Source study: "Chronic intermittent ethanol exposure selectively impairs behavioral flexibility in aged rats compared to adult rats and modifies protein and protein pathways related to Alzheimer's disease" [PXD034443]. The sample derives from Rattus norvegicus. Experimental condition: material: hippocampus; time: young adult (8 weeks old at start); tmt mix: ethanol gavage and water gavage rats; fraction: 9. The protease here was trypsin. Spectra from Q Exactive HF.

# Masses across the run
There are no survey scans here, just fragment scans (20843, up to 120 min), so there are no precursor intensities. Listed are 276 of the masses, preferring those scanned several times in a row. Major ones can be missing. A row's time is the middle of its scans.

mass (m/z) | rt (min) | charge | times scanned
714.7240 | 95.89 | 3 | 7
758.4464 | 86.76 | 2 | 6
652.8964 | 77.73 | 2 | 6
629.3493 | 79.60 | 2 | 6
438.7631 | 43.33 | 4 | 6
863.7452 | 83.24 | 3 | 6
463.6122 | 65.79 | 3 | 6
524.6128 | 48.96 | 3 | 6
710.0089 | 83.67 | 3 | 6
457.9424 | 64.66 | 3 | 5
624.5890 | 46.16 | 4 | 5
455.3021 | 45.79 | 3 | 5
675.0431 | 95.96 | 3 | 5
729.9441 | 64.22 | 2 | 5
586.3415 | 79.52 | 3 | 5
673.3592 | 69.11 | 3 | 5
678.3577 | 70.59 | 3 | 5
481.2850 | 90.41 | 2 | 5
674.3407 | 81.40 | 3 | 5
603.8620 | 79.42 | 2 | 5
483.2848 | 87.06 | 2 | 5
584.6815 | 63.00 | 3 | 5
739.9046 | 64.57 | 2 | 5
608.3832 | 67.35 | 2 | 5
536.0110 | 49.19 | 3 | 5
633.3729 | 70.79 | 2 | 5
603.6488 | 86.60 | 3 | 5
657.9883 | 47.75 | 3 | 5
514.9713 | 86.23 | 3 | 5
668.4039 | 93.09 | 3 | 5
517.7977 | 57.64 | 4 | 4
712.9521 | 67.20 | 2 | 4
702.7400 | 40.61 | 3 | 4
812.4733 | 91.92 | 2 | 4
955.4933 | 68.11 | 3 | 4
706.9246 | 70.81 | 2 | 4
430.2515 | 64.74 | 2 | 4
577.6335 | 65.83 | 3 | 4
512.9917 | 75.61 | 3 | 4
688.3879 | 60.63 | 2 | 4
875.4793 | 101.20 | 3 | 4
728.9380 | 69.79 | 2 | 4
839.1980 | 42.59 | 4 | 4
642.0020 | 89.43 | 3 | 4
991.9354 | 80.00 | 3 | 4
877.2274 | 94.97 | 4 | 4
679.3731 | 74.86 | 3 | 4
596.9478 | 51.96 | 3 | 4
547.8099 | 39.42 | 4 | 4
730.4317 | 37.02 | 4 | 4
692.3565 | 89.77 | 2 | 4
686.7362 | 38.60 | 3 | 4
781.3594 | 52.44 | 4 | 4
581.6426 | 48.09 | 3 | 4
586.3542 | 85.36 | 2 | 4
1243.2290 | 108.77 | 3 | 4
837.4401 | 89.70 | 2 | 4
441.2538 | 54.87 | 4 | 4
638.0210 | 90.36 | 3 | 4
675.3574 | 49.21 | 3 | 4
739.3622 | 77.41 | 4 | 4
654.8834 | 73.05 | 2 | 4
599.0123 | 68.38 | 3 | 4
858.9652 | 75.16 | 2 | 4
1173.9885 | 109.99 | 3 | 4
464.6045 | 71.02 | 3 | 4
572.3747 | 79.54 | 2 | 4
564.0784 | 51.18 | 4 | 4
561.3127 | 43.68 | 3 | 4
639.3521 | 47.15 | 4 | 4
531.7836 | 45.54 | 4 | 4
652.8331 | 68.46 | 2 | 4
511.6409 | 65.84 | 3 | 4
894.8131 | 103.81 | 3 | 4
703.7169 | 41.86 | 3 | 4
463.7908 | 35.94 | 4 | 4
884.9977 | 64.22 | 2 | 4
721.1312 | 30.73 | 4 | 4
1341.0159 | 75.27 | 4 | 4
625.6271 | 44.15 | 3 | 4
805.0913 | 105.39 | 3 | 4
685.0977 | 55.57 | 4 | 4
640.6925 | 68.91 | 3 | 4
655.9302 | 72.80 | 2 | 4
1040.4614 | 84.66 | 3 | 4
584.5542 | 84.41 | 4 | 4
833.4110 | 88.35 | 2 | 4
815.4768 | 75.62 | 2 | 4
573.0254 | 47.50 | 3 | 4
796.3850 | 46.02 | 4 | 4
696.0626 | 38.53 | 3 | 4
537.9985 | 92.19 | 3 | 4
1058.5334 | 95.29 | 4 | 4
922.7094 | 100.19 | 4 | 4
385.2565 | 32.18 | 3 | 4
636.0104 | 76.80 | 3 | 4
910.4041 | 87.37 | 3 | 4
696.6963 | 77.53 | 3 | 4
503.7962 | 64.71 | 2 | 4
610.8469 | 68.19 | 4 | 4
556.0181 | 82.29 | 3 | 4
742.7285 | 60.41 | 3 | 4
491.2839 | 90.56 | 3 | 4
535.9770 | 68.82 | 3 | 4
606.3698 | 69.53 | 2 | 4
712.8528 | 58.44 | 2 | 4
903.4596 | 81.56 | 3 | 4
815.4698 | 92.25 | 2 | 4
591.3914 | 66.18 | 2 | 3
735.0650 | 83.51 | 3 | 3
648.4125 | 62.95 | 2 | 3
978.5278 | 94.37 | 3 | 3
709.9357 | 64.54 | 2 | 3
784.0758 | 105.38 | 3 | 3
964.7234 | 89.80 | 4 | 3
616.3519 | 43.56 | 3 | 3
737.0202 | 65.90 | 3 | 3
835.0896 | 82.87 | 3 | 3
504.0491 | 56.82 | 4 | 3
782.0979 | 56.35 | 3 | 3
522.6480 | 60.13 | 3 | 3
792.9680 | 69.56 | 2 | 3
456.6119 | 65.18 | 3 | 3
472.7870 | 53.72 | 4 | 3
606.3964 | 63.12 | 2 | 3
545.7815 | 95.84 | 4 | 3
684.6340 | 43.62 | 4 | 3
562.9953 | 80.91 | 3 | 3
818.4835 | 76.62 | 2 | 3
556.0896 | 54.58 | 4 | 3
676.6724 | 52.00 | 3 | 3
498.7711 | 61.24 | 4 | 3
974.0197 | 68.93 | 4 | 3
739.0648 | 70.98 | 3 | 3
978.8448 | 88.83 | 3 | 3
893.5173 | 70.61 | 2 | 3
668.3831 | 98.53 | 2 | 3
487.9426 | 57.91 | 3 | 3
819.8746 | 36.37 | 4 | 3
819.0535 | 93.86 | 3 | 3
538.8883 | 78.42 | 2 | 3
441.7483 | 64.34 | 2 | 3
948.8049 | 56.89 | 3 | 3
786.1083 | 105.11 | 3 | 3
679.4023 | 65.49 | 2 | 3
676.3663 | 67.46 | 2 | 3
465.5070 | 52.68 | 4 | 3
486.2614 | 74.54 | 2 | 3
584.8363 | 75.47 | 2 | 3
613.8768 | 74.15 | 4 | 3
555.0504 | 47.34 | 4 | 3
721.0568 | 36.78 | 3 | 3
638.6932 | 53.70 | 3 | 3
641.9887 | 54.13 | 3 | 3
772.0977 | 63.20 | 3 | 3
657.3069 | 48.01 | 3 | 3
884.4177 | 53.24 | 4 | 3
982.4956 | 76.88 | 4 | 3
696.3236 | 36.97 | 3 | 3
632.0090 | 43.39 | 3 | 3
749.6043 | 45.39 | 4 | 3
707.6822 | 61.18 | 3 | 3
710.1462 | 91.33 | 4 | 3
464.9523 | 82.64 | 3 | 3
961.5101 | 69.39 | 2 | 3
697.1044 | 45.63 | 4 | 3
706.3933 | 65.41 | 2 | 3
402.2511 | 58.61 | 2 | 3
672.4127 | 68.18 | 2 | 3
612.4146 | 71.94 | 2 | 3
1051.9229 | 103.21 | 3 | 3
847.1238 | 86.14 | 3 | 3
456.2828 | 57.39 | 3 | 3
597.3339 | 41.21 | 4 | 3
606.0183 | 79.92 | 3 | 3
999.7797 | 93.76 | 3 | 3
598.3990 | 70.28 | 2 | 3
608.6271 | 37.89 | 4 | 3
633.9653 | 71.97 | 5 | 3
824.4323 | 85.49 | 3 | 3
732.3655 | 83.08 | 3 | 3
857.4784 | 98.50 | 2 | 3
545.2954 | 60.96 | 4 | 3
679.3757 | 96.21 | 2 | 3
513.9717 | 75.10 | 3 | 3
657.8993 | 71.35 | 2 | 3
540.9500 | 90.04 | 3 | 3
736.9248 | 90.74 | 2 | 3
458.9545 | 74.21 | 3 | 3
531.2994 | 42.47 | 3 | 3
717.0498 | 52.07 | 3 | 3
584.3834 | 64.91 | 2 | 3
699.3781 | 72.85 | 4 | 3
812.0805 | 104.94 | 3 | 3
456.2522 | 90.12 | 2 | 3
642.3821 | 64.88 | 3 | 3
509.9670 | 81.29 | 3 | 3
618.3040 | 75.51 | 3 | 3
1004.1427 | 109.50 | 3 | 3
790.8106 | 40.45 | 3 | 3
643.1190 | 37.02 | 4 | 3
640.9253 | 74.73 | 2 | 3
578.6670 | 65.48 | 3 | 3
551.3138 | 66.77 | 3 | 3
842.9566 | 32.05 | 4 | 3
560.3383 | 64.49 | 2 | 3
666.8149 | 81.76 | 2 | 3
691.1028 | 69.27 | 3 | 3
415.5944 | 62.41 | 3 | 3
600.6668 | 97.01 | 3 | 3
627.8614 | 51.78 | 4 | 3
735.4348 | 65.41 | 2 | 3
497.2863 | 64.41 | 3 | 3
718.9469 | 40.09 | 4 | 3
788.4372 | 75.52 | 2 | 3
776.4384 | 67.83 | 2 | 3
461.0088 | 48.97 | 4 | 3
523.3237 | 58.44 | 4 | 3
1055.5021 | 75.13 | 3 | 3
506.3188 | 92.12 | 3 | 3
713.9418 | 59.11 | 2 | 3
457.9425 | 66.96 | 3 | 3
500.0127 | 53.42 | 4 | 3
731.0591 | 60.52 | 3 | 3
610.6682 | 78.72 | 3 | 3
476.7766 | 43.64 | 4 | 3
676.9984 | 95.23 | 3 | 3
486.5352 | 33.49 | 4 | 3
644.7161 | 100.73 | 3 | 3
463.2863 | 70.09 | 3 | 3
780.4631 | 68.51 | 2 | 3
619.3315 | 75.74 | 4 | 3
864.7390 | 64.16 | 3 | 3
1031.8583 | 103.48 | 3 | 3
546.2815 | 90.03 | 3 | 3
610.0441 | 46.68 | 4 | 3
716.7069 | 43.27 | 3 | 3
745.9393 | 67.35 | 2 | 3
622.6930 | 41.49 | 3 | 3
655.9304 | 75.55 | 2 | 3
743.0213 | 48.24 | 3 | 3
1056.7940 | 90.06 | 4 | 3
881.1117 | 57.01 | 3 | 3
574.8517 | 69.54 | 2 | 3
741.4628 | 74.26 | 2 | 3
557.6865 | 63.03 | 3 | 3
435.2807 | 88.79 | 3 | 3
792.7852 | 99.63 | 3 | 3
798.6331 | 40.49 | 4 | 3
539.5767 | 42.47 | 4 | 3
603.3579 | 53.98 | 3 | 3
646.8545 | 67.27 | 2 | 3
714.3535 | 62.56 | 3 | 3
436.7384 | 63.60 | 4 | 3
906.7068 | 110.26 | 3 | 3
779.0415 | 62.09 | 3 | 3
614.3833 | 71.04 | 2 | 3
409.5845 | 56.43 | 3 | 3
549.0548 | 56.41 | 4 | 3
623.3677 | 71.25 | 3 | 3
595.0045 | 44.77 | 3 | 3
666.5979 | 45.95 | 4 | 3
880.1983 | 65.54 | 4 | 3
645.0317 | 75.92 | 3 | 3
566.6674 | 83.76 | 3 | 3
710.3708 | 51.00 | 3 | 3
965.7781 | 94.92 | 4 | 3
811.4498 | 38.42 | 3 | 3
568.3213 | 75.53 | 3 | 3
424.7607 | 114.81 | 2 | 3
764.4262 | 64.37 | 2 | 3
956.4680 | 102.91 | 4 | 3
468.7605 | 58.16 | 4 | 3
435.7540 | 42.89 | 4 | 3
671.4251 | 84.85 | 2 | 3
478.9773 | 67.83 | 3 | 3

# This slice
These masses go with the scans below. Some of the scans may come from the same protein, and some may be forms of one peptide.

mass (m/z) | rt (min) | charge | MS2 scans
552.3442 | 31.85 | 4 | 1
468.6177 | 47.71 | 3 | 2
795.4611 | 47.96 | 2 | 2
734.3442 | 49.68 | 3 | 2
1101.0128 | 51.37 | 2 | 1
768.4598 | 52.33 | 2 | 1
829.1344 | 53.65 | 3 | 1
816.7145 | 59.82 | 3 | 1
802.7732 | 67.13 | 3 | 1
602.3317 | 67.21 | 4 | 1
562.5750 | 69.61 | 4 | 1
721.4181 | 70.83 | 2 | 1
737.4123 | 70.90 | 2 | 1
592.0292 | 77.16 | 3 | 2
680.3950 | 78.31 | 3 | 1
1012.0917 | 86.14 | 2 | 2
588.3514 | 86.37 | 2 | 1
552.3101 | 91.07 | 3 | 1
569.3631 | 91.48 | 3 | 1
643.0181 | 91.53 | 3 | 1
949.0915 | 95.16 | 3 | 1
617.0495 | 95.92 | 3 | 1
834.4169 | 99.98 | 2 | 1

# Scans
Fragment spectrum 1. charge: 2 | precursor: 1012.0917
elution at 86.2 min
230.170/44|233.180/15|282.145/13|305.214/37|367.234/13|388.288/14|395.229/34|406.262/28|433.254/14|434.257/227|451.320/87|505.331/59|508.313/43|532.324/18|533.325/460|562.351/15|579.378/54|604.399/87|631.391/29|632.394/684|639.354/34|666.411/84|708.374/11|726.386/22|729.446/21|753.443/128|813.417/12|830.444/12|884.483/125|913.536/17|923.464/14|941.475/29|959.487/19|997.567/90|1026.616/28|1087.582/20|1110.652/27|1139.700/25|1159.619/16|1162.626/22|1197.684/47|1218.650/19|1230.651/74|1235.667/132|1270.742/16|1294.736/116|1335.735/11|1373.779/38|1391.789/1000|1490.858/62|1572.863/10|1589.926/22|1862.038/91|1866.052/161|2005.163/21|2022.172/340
Putative peptide: (tmtpro)-EVVPPSIIMSSQK(tmtpro)
Posterior probability: 99%
Peak labels: int. PPS at 282.145, intact tag at 305.214, int. PPSI at 395.229, a1 at 406.262, b1 at 434.257, y1 at 451.320, a2 at 505.331, int. PPSII at 508.313, b2 at 533.325, y2-NH3 at 562.351, y2 at 579.378, a3 at 604.399, b3 at 632.394, y9-NH3++ at 639.354, y3 at 666.411, b4 at 729.446, y4 at 753.443, y5 at 884.483, b6 at 913.536, y6 at 997.567, b7 at 1026.616, y7 at 1110.652, b8 at 1139.700, y8 at 1197.684, b9 at 1270.742, y9 at 1294.736, y10-H2O at 1373.779, y10 at 1391.789, y11 at 1490.858, b12 at 1572.863, y12 at 1589.926

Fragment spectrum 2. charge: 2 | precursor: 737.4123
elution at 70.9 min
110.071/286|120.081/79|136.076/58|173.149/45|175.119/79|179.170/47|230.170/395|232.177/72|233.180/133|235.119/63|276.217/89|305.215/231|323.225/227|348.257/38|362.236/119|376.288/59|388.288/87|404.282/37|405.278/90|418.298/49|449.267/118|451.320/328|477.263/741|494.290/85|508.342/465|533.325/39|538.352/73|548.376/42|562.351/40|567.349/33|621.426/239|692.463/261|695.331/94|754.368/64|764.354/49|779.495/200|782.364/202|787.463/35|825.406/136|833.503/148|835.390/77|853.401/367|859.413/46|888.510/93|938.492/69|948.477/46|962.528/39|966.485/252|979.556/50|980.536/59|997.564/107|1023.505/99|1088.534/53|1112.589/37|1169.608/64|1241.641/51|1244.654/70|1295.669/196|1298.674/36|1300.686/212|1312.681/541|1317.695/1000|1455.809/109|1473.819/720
Putative peptide: (tmtpro)-GDW(diox)SALGK(tmtpro)
Posterior probability: 90%
Peak labels: intact tag at 305.215, b1 at 362.236, a2 at 449.267, y1 at 451.320, b2 at 477.263, y2 at 508.342, y3 at 621.426, y4 at 692.463, b3 at 695.331, a4 at 754.368, b4-H2O at 764.354, y5 at 779.495, b4 at 782.364, a5 at 825.406, b5-H2O at 835.390, b5 at 853.401, a6 at 938.492, b6-H2O at 948.477, b6 at 966.485, y6-H2O at 979.556, y6-NH3 at 980.536, y6 at 997.564, b7 at 1023.505, y7 at 1112.589, prec at 1473.819

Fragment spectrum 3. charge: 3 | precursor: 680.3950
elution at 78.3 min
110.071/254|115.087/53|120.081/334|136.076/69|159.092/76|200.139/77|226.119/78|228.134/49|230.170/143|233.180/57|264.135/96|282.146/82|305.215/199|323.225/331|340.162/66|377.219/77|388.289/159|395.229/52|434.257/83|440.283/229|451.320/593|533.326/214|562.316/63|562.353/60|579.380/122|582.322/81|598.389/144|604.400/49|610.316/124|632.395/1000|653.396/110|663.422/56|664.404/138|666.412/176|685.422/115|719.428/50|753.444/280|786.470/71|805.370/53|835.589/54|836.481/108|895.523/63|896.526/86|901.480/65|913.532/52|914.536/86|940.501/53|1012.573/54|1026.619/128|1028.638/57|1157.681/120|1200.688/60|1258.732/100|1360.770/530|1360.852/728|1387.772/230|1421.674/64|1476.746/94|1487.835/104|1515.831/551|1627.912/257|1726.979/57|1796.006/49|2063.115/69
Compared with scan 1, this peptide measures about 15.99 Da heavier. Recurring here: that scan's b2, b3, b6, b7, y1, y2, y3 and y4.
Putative peptide: (tmtpro)-EVVPPSIIM(ox)SSQK(tmtpro)
Posterior probability: 99%
Peak labels: int. PPS-H2O at 264.135, int. PPS at 282.146, intact tag at 305.215, int. PPSI at 395.229, b1 at 434.257, y1 at 451.320, b2 at 533.326, y2-NH3 at 562.353, y2 at 579.380, a3 at 604.400, b3 at 632.395, y3 at 666.412, y4 at 753.444, y5-CH4SO at 836.481, b6-H2O at 895.523, b6 at 913.532, b7 at 1026.619

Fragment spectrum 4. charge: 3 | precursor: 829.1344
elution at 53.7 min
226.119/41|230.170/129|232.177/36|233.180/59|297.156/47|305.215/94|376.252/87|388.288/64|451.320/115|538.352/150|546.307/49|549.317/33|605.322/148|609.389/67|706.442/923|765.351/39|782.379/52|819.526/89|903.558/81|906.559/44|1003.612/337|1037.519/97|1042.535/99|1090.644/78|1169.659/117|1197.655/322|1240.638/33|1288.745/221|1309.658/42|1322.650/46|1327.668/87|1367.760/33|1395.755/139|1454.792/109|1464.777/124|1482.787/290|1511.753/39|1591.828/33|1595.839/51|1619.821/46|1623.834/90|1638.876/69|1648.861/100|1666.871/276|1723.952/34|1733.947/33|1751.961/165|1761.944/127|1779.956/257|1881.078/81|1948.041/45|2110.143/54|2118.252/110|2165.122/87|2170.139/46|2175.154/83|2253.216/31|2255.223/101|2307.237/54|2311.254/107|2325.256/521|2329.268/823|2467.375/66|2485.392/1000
Putative peptide: (tmtpro)-AGGDC(cam)K(tmtpro)PTSPSLPASK(tmtpro)
Posterior probability: 99%
Peak labels: intact tag at 305.215, b1 at 376.252, y1 at 451.320, y2 at 538.352, b4 at 605.322, y3 at 609.389, y4 at 706.442, b5 at 765.351, y5 at 819.526, y6 at 906.559, y7 at 1003.612, y8 at 1090.644, a6 at 1169.659, b6 at 1197.655, y10 at 1288.745, a8 at 1367.760, b8 at 1395.755, a9 at 1454.792, b9-H2O at 1464.777, b9 at 1482.787, a11 at 1638.876, b11-H2O at 1648.861, b11 at 1666.871, a12 at 1751.961, b12-H2O at 1761.944, b12 at 1779.956, y12 at 1881.078, b14 at 1948.041, y15 at 2110.143, prec at 2485.392

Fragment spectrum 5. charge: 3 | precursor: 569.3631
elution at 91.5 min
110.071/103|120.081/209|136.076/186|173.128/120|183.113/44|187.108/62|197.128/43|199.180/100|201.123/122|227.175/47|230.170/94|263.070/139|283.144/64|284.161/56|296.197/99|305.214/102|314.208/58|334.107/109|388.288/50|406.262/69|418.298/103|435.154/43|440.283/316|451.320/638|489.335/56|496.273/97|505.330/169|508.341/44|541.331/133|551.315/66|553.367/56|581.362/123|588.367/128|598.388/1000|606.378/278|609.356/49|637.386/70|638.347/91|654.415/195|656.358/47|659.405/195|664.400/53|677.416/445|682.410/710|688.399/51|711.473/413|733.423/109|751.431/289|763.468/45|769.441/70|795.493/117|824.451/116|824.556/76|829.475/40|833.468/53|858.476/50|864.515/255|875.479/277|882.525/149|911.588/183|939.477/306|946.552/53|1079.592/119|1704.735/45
Putative peptide: (tmtpro)-TYIISILFK(tmtpro)
Posterior probability: 90%
Lower-ranked matches: (tmtpro)-TYLLSLIFK(tmtpro) (prob. 10%)
Peak labels under the best match: immonium F at 120.081, immonium Y at 136.076, int. IS-CO at 173.128, int. IS-H2O at 183.113, int. II-CO at 199.180, int. IS at 201.123, int. II at 227.175, int. IIS-H2O at 296.197, intact tag at 305.214, int. IIS at 314.208, b1 at 406.262, y1 at 451.320, a2 at 541.331, b2-H2O at 551.315, y2-NH3 at 581.362, y2 at 598.388, a3 at 654.415, b3-H2O at 664.400, b3 at 682.410, y3 at 711.473, b4 at 795.493, y4 at 824.556, b5-H2O at 864.515, b5 at 882.525, y5 at 911.588

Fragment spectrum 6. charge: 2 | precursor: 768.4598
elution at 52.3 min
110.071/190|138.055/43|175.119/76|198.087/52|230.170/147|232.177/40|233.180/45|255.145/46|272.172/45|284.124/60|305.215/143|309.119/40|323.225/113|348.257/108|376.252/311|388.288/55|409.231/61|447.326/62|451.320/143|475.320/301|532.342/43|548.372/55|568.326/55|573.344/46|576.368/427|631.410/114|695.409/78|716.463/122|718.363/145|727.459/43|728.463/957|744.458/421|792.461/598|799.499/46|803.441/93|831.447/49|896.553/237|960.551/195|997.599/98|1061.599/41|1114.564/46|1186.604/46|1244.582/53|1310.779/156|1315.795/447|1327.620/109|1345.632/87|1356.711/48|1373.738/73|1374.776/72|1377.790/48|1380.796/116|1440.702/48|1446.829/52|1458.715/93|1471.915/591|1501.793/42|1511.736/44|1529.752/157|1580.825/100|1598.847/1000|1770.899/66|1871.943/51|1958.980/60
Putative peptide: (tmtpro)-AVTPAPPM(ox)K(tmtpro)
Posterior probability: 99%
Peak labels: intact tag at 305.215, a1 at 348.257, b1 at 376.252, a2 at 447.326, y1 at 451.320, b2 at 475.320, a3 at 548.372, b3 at 576.368, y3-CH4SO at 631.410, y3 at 695.409, a5 at 716.463, y4-CH4SO at 728.463, b5 at 744.458, y4 at 792.461, y5-CH4SO at 799.499, y6-CH4SO at 896.553, y6 at 960.551, y7-CH4SO at 997.599, y7 at 1061.599

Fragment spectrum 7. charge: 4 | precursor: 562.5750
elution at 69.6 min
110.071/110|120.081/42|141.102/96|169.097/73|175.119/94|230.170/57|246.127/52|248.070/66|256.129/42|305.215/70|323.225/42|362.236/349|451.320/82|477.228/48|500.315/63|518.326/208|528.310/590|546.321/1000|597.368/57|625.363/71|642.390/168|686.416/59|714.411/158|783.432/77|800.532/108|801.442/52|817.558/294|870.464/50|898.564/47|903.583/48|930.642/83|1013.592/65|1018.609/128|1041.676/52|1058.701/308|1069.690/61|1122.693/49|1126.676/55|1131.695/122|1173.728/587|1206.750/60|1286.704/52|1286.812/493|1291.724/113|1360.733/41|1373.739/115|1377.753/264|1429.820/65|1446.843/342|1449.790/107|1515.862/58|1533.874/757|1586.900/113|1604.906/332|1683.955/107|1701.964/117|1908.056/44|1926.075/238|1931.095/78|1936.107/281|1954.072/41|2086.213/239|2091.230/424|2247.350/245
Putative peptide: (tmtpro)-GPSPASC(cam)IDQLPIK(tmtpro)R
Posterior probability: 99%
Peak labels: int. PA-CO at 141.102, int. PA at 169.097, y1 at 175.119, int. SC(cam) at 248.070, int. SPA at 256.129, intact tag at 305.215, b1 at 362.236, a3 at 518.326, b3-H2O at 528.310, b3 at 546.321, b4-H2O at 625.363, a5 at 686.416, b5 at 714.411, b6-H2O at 783.432, y4-NH3 at 800.532, b6 at 801.442, y4 at 817.558, y5 at 930.642, y6-NH3 at 1041.676, y6 at 1058.701, y7 at 1173.728, y8 at 1286.812, y9-NH3 at 1429.820, y9 at 1446.843, y10-H2O at 1515.862, y10 at 1533.874, y11-H2O at 1586.900, y11 at 1604.906, y12-H2O at 1683.955, y12 at 1701.964

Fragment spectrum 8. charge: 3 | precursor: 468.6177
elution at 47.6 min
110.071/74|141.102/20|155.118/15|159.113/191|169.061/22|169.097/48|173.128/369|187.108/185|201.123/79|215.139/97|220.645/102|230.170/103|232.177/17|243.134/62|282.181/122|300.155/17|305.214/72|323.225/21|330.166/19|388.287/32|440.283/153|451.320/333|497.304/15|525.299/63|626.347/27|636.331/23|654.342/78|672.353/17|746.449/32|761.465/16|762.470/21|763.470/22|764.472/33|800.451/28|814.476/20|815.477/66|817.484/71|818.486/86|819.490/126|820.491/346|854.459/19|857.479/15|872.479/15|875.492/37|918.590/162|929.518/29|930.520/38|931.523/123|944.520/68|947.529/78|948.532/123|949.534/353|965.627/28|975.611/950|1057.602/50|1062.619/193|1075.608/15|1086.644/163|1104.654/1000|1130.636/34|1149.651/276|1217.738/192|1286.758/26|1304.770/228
Putative peptide: (tmtpro)-GYTDIVK(tmtpro)
Posterior probability: 40%
Peak labels: intact tag at 305.214, y1 at 451.320, a2 at 497.304, b2 at 525.299, b3 at 626.347, b5 at 854.459

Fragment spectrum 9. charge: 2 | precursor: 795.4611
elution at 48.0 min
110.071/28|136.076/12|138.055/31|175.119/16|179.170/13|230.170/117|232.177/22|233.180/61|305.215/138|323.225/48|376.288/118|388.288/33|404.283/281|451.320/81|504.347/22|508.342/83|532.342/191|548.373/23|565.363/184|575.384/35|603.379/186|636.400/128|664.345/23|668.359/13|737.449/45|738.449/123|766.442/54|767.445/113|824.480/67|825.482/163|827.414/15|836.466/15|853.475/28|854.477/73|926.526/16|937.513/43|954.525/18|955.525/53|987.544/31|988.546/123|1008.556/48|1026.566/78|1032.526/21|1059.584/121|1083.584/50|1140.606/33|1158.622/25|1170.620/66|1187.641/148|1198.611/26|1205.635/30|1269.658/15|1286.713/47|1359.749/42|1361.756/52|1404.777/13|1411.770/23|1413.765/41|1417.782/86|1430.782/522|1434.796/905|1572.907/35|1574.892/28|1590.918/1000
Putative peptide: (tmtpro)-VQAYSTAGGK(tmtpro)
Posterior probability: 99%
Peak labels: immonium Y at 136.076, intact tag at 305.215, a1 at 376.288, b1 at 404.283, y1 at 451.320, a2 at 504.347, y2 at 508.342, b2 at 532.342, y3 at 565.363, a3 at 575.384, b3 at 603.379, y4 at 636.400, y5 at 737.449, a4 at 738.449, b4 at 766.442, y6 at 824.480, a5 at 825.482, b5 at 853.475, a6 at 926.526, b6 at 954.525, y7 at 987.544

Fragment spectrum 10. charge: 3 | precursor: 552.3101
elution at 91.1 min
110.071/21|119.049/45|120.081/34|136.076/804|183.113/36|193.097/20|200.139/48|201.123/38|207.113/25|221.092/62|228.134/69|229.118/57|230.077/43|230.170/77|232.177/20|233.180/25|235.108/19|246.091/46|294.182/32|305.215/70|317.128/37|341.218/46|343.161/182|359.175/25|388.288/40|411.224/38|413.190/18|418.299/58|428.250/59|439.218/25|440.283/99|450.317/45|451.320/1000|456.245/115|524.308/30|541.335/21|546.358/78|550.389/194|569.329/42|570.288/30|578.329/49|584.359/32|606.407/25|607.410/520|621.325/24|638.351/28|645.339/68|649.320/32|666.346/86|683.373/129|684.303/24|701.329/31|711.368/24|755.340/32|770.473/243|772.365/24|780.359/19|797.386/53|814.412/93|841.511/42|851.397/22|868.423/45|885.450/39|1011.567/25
Putative peptide: LDNLLNMAYGVK(tmtpro)
Posterior probability: 99%
Peak labels: immonium Y at 136.076, int. YG-CO at 193.097, int. NL-CO at 200.139, a2 at 201.123, int. AY-CO at 207.113, int. YG at 221.092, int. NL at 228.134, b2 at 229.118, int. DN at 230.077, int. AY at 235.108, int. NM at 246.091, intact tag at 305.215, int. NMA at 317.128, int. NLL at 341.218, b3 at 343.161, int. LNM at 359.175, a4 at 428.250, b4-NH3 at 439.218, y1 at 451.320, b4 at 456.245, a5 at 541.335, y2 at 550.389, b5 at 569.329, y3 at 607.410, b6-NH3 at 666.346, b6 at 683.373, y4 at 770.473, b7-NH3 at 797.386, b7 at 814.412, y5 at 841.511, b8-NH3 at 868.423, b8 at 885.450

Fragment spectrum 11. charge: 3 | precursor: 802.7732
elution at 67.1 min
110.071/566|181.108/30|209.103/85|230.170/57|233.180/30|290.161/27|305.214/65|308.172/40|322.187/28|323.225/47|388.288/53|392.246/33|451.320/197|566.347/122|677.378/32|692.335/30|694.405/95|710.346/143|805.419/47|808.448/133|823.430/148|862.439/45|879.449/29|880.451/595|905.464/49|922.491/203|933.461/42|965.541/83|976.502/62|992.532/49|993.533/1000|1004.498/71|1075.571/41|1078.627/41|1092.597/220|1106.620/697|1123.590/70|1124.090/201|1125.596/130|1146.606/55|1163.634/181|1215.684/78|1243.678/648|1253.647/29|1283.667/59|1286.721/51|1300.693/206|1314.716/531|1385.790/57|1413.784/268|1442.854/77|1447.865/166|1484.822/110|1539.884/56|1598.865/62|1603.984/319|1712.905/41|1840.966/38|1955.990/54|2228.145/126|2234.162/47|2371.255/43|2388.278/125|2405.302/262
Putative peptide: (tmtpro)-SC(cam)GTIGLIHAVANNQDK(tmtpro)
Posterior probability: 99%
Peak labels: immonium H at 110.071, int. HA-CO at 181.108, int. HA at 209.103, intact tag at 305.214, int. HAV at 308.172, int. IHA at 322.187, b1 at 392.246, y1 at 451.320, y2 at 566.347, y3-NH3 at 677.378, b4-H2O at 692.335, y3 at 694.405, b4 at 710.346, b5-H2O at 805.419, y4 at 808.448, b5 at 823.430, b6-H2O at 862.439, b6 at 880.451, y5-NH3 at 905.464, y5 at 922.491, a7 at 965.541, y6-NH3 at 976.502, b7 at 993.533, y7-NH3 at 1075.571, a8 at 1078.627, y7 at 1092.597, b8 at 1106.620, y8-NH3 at 1146.606, y8 at 1163.634, a9 at 1215.684, b9 at 1243.678, y9-NH3 at 1283.667, a10 at 1286.721, y9 at 1300.693, b10 at 1314.716, a11 at 1385.790, b11 at 1413.784, b12 at 1484.822, b13 at 1598.865, b14 at 1712.905, b15 at 1840.966, b16 at 1955.990

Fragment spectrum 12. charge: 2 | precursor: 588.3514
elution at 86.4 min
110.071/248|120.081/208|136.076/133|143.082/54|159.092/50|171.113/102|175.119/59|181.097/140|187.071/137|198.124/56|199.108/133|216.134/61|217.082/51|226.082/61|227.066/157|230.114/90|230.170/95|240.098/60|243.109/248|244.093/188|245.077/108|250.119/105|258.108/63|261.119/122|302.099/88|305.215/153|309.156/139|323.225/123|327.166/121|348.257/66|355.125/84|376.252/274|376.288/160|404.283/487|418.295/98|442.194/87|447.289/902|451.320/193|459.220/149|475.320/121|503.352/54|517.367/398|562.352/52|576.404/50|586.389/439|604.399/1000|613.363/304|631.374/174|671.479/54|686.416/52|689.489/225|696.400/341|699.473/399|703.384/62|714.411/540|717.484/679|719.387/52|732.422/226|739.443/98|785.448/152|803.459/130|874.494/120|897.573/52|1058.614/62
Putative peptide: (tmtpro)-VISLPTQN
Posterior probability: 95%
Peak labels: y2-H2O at 243.109, y2-NH3 at 244.093, y2 at 261.119, intact tag at 305.215, int. PTQ-H2O at 309.156, int. PTQ at 327.166, a1 at 376.288, b1 at 404.283, y4-NH3 at 442.194, y4 at 459.220, b2 at 517.367, a3 at 576.404, b3-H2O at 586.389, b3 at 604.399, a4 at 689.489, b4-H2O at 699.473, b4 at 717.484, b6-H2O at 897.573

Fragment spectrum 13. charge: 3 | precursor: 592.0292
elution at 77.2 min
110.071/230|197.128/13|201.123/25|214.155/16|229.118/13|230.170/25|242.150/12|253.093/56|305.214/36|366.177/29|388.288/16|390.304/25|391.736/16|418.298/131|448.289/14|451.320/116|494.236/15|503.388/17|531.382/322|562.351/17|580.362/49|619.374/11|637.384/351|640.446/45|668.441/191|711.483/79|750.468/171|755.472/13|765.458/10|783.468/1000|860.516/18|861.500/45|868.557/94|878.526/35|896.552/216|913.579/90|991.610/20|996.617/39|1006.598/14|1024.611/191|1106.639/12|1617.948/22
Putative peptide: (tmtpro)-LLHDLQIGEK(tmtpro)
Posterior probability: 99%
Peak labels: immonium H at 110.071, int. DL-CO at 201.123, int. LQ-CO at 214.155, int. DL at 229.118, int. LQ at 242.150, int. HD at 253.093, intact tag at 305.214, int. LHD at 366.177, a1 at 390.304, b1 at 418.298, y1 at 451.320, int. HDLQ at 494.236, a2 at 503.388, b2 at 531.382, y2-H2O at 562.351, y2 at 580.362, y3-H2O at 619.374, y3 at 637.384, a3 at 640.446, b3 at 668.441, y4 at 750.468, a4 at 755.472, b4-H2O at 765.458, b4 at 783.468, y5-H2O at 860.516, y5-NH3 at 861.500, a5 at 868.557, y5 at 878.526, b5 at 896.552, y6 at 991.610, a6 at 996.617, b6-H2O at 1006.598, b6 at 1024.611, y7 at 1106.639

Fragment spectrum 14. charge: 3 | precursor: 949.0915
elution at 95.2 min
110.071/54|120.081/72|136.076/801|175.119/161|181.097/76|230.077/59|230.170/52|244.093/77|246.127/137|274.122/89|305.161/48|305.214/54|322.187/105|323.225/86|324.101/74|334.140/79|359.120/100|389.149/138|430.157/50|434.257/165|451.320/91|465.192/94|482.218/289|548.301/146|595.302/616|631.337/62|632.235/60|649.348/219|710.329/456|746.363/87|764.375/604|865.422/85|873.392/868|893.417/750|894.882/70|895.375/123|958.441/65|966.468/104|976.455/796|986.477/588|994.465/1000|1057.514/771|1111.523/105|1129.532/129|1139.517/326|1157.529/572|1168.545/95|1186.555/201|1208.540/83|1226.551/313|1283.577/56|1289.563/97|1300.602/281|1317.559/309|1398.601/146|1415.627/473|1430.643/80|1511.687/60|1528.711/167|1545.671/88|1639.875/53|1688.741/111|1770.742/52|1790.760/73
Putative peptide: (tmtpro)-ENTDETYC(cam)IDNEALYDIC(cam)FR
Posterior probability: 99%
Peak labels: immonium F at 120.081, immonium Y at 136.076, y1 at 175.119, int. DN at 230.077, int. NE at 244.093, int. C(cam)I-CO at 246.127, int. C(cam)I at 274.122, y2-NH3 at 305.161, intact tag at 305.214, y2 at 322.187, int. YC(cam) at 324.101, int. DNE at 359.120, int. C(cam)ID at 389.149, int. DNEA at 430.157, b1 at 434.257, y3-NH3 at 465.192, y3 at 482.218, b2 at 548.301, y4 at 595.302, b3-H2O at 631.337, b3 at 649.348, y5 at 710.329, b4-H2O at 746.363, b4 at 764.375, a5 at 865.422, y6 at 873.392, b5 at 893.417, a6 at 966.468, b6-H2O at 976.455, y7 at 986.477, b6 at 994.465, y8 at 1057.514, a7 at 1129.532, b7-H2O at 1139.517, b7 at 1157.529, y9-H2O at 1168.545, y9 at 1186.555, y10-NH3 at 1283.577, a8 at 1289.563, y10 at 1300.602, b8 at 1317.559, y11-NH3 at 1398.601, y11 at 1415.627, b9 at 1430.643, y12-NH3 at 1511.687, y12 at 1528.711, b10 at 1545.671, y13 at 1688.741, b12-H2O at 1770.742

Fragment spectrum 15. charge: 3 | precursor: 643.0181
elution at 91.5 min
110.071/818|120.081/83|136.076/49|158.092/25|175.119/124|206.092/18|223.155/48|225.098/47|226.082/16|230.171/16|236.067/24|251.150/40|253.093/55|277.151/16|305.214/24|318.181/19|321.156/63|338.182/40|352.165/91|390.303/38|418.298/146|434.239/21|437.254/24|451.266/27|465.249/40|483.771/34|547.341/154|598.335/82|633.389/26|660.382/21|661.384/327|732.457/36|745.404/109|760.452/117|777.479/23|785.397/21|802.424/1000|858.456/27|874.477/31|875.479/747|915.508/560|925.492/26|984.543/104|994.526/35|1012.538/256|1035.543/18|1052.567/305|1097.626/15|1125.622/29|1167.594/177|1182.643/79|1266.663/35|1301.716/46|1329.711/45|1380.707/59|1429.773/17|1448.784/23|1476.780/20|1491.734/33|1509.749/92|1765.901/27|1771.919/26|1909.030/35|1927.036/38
Putative peptide: (tmtpro)-IENVDHLGFFIYR
Posterior probability: 99%
Peak labels: immonium H at 110.071, immonium F at 120.081, immonium Y at 136.076, y1-NH3 at 158.092, y1 at 175.119, int. HL-CO at 223.155, int. DH-CO at 225.098, int. HL at 251.150, int. DH at 253.093, intact tag at 305.214, int. LGF at 318.181, y2-NH3 at 321.156, y2 at 338.182, int. GFF at 352.165, a1 at 390.303, b1 at 418.298, y3-NH3 at 434.239, y3 at 451.266, int. LGFF at 465.249, b2 at 547.341, y4 at 598.335, a3 at 633.389, b3 at 661.384, a4 at 732.457, y5 at 745.404, b4 at 760.452, y6-NH3 at 785.397, y6 at 802.424, b5-NH3 at 858.456, b5 at 875.479, y7 at 915.508, a6 at 984.543, b6-H2O at 994.526, b6 at 1012.538, y8-NH3 at 1035.543, y8 at 1052.567, a7 at 1097.626, b7 at 1125.622, y9 at 1167.594, b8 at 1182.643, y10 at 1266.663, a9 at 1301.716, b9 at 1329.711, y11 at 1380.707, a10 at 1448.784, b10 at 1476.780, y12-H2O at 1491.734, y12 at 1509.749, prec at 1927.036

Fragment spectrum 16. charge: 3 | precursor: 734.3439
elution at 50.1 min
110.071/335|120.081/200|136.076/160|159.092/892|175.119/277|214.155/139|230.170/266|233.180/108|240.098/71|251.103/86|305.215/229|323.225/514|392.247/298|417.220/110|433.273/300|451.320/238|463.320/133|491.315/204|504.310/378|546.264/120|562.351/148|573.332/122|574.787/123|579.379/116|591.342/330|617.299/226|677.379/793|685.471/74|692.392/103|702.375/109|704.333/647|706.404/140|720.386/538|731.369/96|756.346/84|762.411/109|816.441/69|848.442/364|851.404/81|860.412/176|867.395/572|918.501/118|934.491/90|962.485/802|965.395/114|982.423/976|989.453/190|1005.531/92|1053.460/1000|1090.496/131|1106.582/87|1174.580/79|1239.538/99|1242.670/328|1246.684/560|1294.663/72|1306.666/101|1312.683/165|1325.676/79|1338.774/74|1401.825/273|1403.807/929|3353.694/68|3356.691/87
Putative peptide: (tmtpro)-QASEQNWAN(deam)YSAEQNR
Posterior probability: 99%
Peak labels: immonium Y at 136.076, immonium W at 159.092, y1 at 175.119, int. YS at 251.103, intact tag at 305.215, y3 at 417.220, b1 at 433.273, b2 at 504.310, y4 at 546.264, b3-H2O at 573.332, b3 at 591.342, y5 at 617.299, a4 at 692.392, b4-H2O at 702.375, y6 at 704.333, b4 at 720.386, b5 at 848.442, y7 at 867.395, a6 at 934.491, b6 at 962.485, y8-NH3 at 965.395, y8 at 982.423, y9 at 1053.460, y10 at 1239.538

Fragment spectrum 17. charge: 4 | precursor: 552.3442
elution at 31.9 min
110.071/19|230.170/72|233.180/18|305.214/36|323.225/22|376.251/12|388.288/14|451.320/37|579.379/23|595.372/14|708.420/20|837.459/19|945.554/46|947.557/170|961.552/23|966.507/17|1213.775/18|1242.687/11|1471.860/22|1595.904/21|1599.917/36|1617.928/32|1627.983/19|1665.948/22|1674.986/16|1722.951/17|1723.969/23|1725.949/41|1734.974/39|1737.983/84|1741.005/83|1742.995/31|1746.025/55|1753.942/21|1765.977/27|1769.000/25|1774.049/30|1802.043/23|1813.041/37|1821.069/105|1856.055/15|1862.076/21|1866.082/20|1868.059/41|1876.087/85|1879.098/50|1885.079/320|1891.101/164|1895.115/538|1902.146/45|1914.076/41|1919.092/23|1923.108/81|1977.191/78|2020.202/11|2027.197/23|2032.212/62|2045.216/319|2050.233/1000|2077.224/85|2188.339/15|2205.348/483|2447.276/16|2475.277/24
Putative peptide: (tmtpro)-AK(tmtpro)K(tmtpro)EEEQK(tmtpro)
Posterior probability: 90%
Peak labels: intact tag at 305.214, b1 at 376.251, y1 at 451.320, y2 at 579.379, y3 at 708.420, y4 at 837.459, y5 at 966.507, b6 at 1627.983

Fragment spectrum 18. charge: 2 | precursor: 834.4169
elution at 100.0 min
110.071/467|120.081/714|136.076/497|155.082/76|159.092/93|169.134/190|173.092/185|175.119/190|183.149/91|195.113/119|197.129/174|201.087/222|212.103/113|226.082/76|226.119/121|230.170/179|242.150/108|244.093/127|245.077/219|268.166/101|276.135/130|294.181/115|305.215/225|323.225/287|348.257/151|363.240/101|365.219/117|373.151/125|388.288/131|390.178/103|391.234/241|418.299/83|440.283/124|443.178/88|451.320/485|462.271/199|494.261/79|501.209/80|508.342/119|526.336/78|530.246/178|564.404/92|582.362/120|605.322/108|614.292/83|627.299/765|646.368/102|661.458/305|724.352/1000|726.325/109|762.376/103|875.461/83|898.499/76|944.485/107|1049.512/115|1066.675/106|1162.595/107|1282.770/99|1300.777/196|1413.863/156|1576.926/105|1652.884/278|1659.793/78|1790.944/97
Putative peptide: ENFQLQLAPPPVAED
Posterior probability: 80%
Peak labels: immonium F at 120.081, b2-H2O at 226.082, b2 at 244.093, y2-H2O at 245.077, int. PVA at 268.166, int. PPV at 294.181, int. PPVA at 365.219, b3-H2O at 373.151, int. NFQ at 390.178, int. PPPV at 391.234, int. PPPVA at 462.271, int. PPVAE at 494.261, b4-H2O at 501.209, y5 at 530.246, b5-H2O at 614.292, y6 at 627.299, y7 at 724.352, b8 at 944.485

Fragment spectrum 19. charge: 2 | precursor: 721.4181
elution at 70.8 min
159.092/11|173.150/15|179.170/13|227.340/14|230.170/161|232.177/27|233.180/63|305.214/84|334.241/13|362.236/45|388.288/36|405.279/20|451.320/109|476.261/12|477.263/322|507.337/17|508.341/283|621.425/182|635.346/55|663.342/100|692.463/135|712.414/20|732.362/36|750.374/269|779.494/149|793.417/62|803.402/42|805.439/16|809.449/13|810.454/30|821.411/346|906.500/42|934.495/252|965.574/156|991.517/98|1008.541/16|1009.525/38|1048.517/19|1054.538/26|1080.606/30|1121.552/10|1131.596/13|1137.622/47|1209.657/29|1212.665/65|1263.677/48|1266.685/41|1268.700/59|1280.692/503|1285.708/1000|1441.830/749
Relative to scan 2, this peptide measures about 31.99 Da lighter. The peaks in common include scan 2's b1, b2, y1, y2, y3, y4 and y5. Moved by the same mass: scan 2's b3 to 663.342, b4 to 750.374, b5 to 821.411, b6 to 934.495, b7 to 991.517.
Putative peptide: (tmtpro)-GDWSALGK(tmtpro)
Posterior probability: 99%
Peak labels: immonium W at 159.092, intact tag at 305.214, a1 at 334.241, b1 at 362.236, y1 at 451.320, b2 at 477.263, y2 at 508.341, y3 at 621.425, a3 at 635.346, b3 at 663.342, y4 at 692.463, prec-H2O++ at 712.414, b4-H2O at 732.362, b4 at 750.374, y5 at 779.494, a5 at 793.417, b5-H2O at 803.402, b5 at 821.411, a6 at 906.500, b6 at 934.495, y6 at 965.574, b7 at 991.517, y7 at 1080.606, prec at 1441.830

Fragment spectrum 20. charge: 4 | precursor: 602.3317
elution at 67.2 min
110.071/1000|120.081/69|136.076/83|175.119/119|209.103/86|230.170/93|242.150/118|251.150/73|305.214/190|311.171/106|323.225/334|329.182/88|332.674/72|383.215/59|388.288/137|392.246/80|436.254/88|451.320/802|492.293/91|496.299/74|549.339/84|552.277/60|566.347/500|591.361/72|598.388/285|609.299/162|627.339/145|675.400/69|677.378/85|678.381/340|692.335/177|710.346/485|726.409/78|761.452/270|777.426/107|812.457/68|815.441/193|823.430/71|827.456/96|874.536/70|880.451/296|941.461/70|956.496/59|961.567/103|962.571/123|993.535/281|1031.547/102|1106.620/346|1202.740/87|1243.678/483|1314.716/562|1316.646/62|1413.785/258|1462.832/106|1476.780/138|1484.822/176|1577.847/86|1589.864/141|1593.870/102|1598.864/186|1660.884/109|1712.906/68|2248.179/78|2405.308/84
The same neutral mass as scan 11, at another charge and at about the same time. Recurring here: scan 11's b9, b10, b11, b12, b13, b14, y1 and y2.
Putative peptide: (tmtpro)-SC(cam)GTIGLIHAVANNQDK(tmtpro)
Posterior probability: 99%
Peak labels: immonium H at 110.071, int. HA at 209.103, int. AVA at 242.150, int. IH at 251.150, intact tag at 305.214, int. GTIG at 329.182, b1 at 392.246, y1 at 451.320, b2 at 552.277, y2 at 566.347, b3 at 609.299, y3-NH3 at 677.378, b4-H2O at 692.335, b4 at 710.346, b5 at 823.430, b6 at 880.451, b7 at 993.535, b8 at 1106.620, b9 at 1243.678, b10 at 1314.716, b11 at 1413.785, b12 at 1484.822, b13 at 1598.864, b14 at 1712.906

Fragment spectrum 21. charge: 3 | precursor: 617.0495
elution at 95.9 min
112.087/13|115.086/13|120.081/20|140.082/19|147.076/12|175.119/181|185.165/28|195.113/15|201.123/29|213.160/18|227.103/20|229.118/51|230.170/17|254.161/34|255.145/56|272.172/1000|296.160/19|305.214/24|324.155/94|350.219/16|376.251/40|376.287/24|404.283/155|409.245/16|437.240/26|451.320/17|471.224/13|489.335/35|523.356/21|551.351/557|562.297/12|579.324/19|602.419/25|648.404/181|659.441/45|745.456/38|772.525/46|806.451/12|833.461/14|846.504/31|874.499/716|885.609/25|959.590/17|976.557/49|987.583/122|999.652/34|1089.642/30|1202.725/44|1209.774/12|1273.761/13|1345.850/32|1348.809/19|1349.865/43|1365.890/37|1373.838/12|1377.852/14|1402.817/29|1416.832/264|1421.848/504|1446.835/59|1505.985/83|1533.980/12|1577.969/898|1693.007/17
Putative peptide: (tmtpro)-ALLGLLNPLRPDPR
Posterior probability: 99%
Peak labels: immonium R-NH3 at 112.087, y1 at 175.119, y2-H2O at 254.161, y2-NH3 at 255.145, y2 at 272.172, intact tag at 305.214, b1 at 376.251, b2 at 489.335, int. PLRPD at 579.324, b3 at 602.419, b4 at 659.441, b5 at 772.525, y7-NH3 at 833.461, b6 at 885.609, b7 at 999.652, b10 at 1365.890, b12 at 1577.969

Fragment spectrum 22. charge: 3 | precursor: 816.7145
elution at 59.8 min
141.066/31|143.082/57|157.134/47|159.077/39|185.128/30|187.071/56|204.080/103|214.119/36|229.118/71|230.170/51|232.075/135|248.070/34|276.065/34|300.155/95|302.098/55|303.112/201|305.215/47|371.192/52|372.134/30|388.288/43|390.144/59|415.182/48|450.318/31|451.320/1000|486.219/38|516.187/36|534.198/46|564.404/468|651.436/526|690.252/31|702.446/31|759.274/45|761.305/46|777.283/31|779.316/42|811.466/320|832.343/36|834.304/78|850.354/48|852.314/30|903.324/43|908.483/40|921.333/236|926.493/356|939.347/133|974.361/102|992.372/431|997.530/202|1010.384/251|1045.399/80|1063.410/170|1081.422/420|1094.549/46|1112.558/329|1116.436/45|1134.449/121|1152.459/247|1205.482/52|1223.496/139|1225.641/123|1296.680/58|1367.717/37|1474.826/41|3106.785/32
Putative peptide: C(cam)AASGSSSSGSAAAALDADC(cam)SLK(tmtpro)
Posterior probability: 99%
Peak labels: int. AS-H2O at 141.066, int. AA at 143.082, int. AL-CO at 157.134, int. AS at 159.077, int. AL at 185.128, int. DA at 187.071, a2 at 204.080, int. AAA at 214.119, int. LD at 229.118, b2 at 232.075, int. C(cam)S at 248.070, int. DC(cam) at 276.065, int. ALD at 300.155, int. DAD at 302.098, b3 at 303.112, intact tag at 305.215, int. AALD at 371.192, b4-H2O at 372.134, b4 at 390.144, int. LDAD at 415.182, y1 at 451.320, b6-H2O at 516.187, b6 at 534.198, y2 at 564.404, y3 at 651.436, b8-H2O at 690.252, b9-H2O at 777.283, y4 at 811.466, b10-H2O at 834.304, b10 at 852.314, y5-H2O at 908.483, b11-H2O at 921.333, y5 at 926.493, b11 at 939.347, b12-H2O at 992.372, y6 at 997.530, b12 at 1010.384, b13-H2O at 1063.410, b13 at 1081.422, y7-H2O at 1094.549, y7 at 1112.558, b14-H2O at 1134.449, b14 at 1152.459, b15-H2O at 1205.482, b15 at 1223.496, y8 at 1225.641, y9 at 1296.680, y10 at 1367.717

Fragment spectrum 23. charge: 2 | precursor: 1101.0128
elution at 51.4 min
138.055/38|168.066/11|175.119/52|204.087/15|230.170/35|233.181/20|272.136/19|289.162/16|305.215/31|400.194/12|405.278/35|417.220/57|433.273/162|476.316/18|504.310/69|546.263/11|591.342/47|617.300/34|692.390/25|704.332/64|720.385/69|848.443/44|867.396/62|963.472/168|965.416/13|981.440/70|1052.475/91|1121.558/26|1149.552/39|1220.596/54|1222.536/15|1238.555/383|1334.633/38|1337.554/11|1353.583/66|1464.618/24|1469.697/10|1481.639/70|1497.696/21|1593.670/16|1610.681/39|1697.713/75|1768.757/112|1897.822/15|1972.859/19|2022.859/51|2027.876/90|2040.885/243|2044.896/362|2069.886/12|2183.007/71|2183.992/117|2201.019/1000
The same neutral mass as scan 16, in a different charge state. A modification may sit on another residue here, which would move the fragments between the two sites. The peaks in common include that scan's b4, b5, y1, y3, y4, y5, y6 and y7.
Putative peptide: (tmtpro)-QASEQN(deam)WANYSAEQNR
Posterior probability: 99%
Peak labels: y1 at 175.119, y2-NH3 at 272.136, y2 at 289.162, intact tag at 305.215, y3-NH3 at 400.194, a1 at 405.278, y3 at 417.220, b1 at 433.273, a2 at 476.316, b2 at 504.310, y4 at 546.263, b3 at 591.342, y5 at 617.300, a4 at 692.390, y6 at 704.332, b4 at 720.385, b5 at 848.443, y7 at 867.396, b6 at 963.472, y8 at 981.440, y9 at 1052.475, a7 at 1121.558, b7 at 1149.552, b8 at 1220.596, y10 at 1238.555, b9 at 1334.633, y11 at 1353.583, y12-NH3 at 1464.618, a10 at 1469.697, y12 at 1481.639, b10 at 1497.696, y13-NH3 at 1593.670, y13 at 1610.681, y14 at 1697.713, y15 at 1768.757, prec at 2201.019

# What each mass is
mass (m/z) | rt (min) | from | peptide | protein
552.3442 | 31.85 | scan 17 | (tmtpro)-AK(tmtpro)K(tmtpro)EEEQK(tmtpro) | Top1
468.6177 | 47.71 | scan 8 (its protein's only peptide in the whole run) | (tmtpro)-GYTDIVK(tmtpro) (only a guess) | Ankra2, if the peptide is right (rests on one peptide)
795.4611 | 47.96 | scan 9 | (tmtpro)-VQAYSTAGGK(tmtpro) | Gja1
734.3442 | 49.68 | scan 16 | (tmtpro)-QASEQNWAN(deam)YSAEQNR | Gja1
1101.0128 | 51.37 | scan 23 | (tmtpro)-QASEQN(deam)WANYSAEQNR | Gja1
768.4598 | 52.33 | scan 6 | (tmtpro)-AVTPAPPM(ox)K(tmtpro) | Ndufa7
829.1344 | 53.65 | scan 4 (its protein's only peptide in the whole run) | (tmtpro)-AGGDC(cam)K(tmtpro)PTSPSLPASK(tmtpro) | Etl4 (rests on one peptide)
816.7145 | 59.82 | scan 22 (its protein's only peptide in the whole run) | C(cam)AASGSSSSGSAAAALDADC(cam)SLK(tmtpro) | Abhd12 (rests on one peptide)
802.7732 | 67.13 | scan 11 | (tmtpro)-SC(cam)GTIGLIHAVANNQDK(tmtpro) | Uchl1
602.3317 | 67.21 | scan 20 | (tmtpro)-SC(cam)GTIGLIHAVANNQDK(tmtpro) | Uchl1
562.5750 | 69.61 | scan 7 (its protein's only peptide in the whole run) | (tmtpro)-GPSPASC(cam)IDQLPIK(tmtpro)R | Syt11 (rests on one peptide)
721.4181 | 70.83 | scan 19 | (tmtpro)-GDWSALGK(tmtpro) | Gja1
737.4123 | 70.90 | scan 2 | (tmtpro)-GDW(diox)SALGK(tmtpro) | Gja1
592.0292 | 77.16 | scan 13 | (tmtpro)-LLHDLQIGEK(tmtpro) | Rbm25
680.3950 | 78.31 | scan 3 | (tmtpro)-EVVPPSIIM(ox)SSQK(tmtpro) | Ndufa7
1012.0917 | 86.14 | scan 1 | (tmtpro)-EVVPPSIIMSSQK(tmtpro) | Ndufa7
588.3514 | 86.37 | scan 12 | (tmtpro)-VISLPTQN | Stxbp5
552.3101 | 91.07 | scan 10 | LDNLLNMAYGVK(tmtpro) | Elavl4 (or a close relative)
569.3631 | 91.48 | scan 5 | (tmtpro)-TYIISILFK(tmtpro) | Gja1 (or a close relative)
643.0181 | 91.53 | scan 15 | (tmtpro)-IENVDHLGFFIYR | Itm2b
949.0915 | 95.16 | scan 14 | (tmtpro)-ENTDETYC(cam)IDNEALYDIC(cam)FR | Tubb2b (or a close relative)
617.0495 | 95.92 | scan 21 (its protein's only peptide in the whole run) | (tmtpro)-ALLGLLNPLRPDPR | Ano8 (rests on one peptide)
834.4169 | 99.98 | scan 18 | ENFQLQLAPPPVAED (uncertain) | Vps8, if the peptide is right

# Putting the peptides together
- Scans 1, 3 and 6: 2 peptides of NADH dehydrogenase [ubiquinone] 1 alpha subcomplex subunit 7 (Ndufa7, F7FE81). These scans cover residues 62-74 and 93-101 of its 112 residues.
- Scans 2, 5, 9, 16, 19 and 23: 4 peptides of Gap junction alpha-1 protein (Gja1, P08050). These scans cover residues 2-9, 14-23, 154-162 and 304-319 of its 382 residues. 1 of the peptides could also come from a close relative.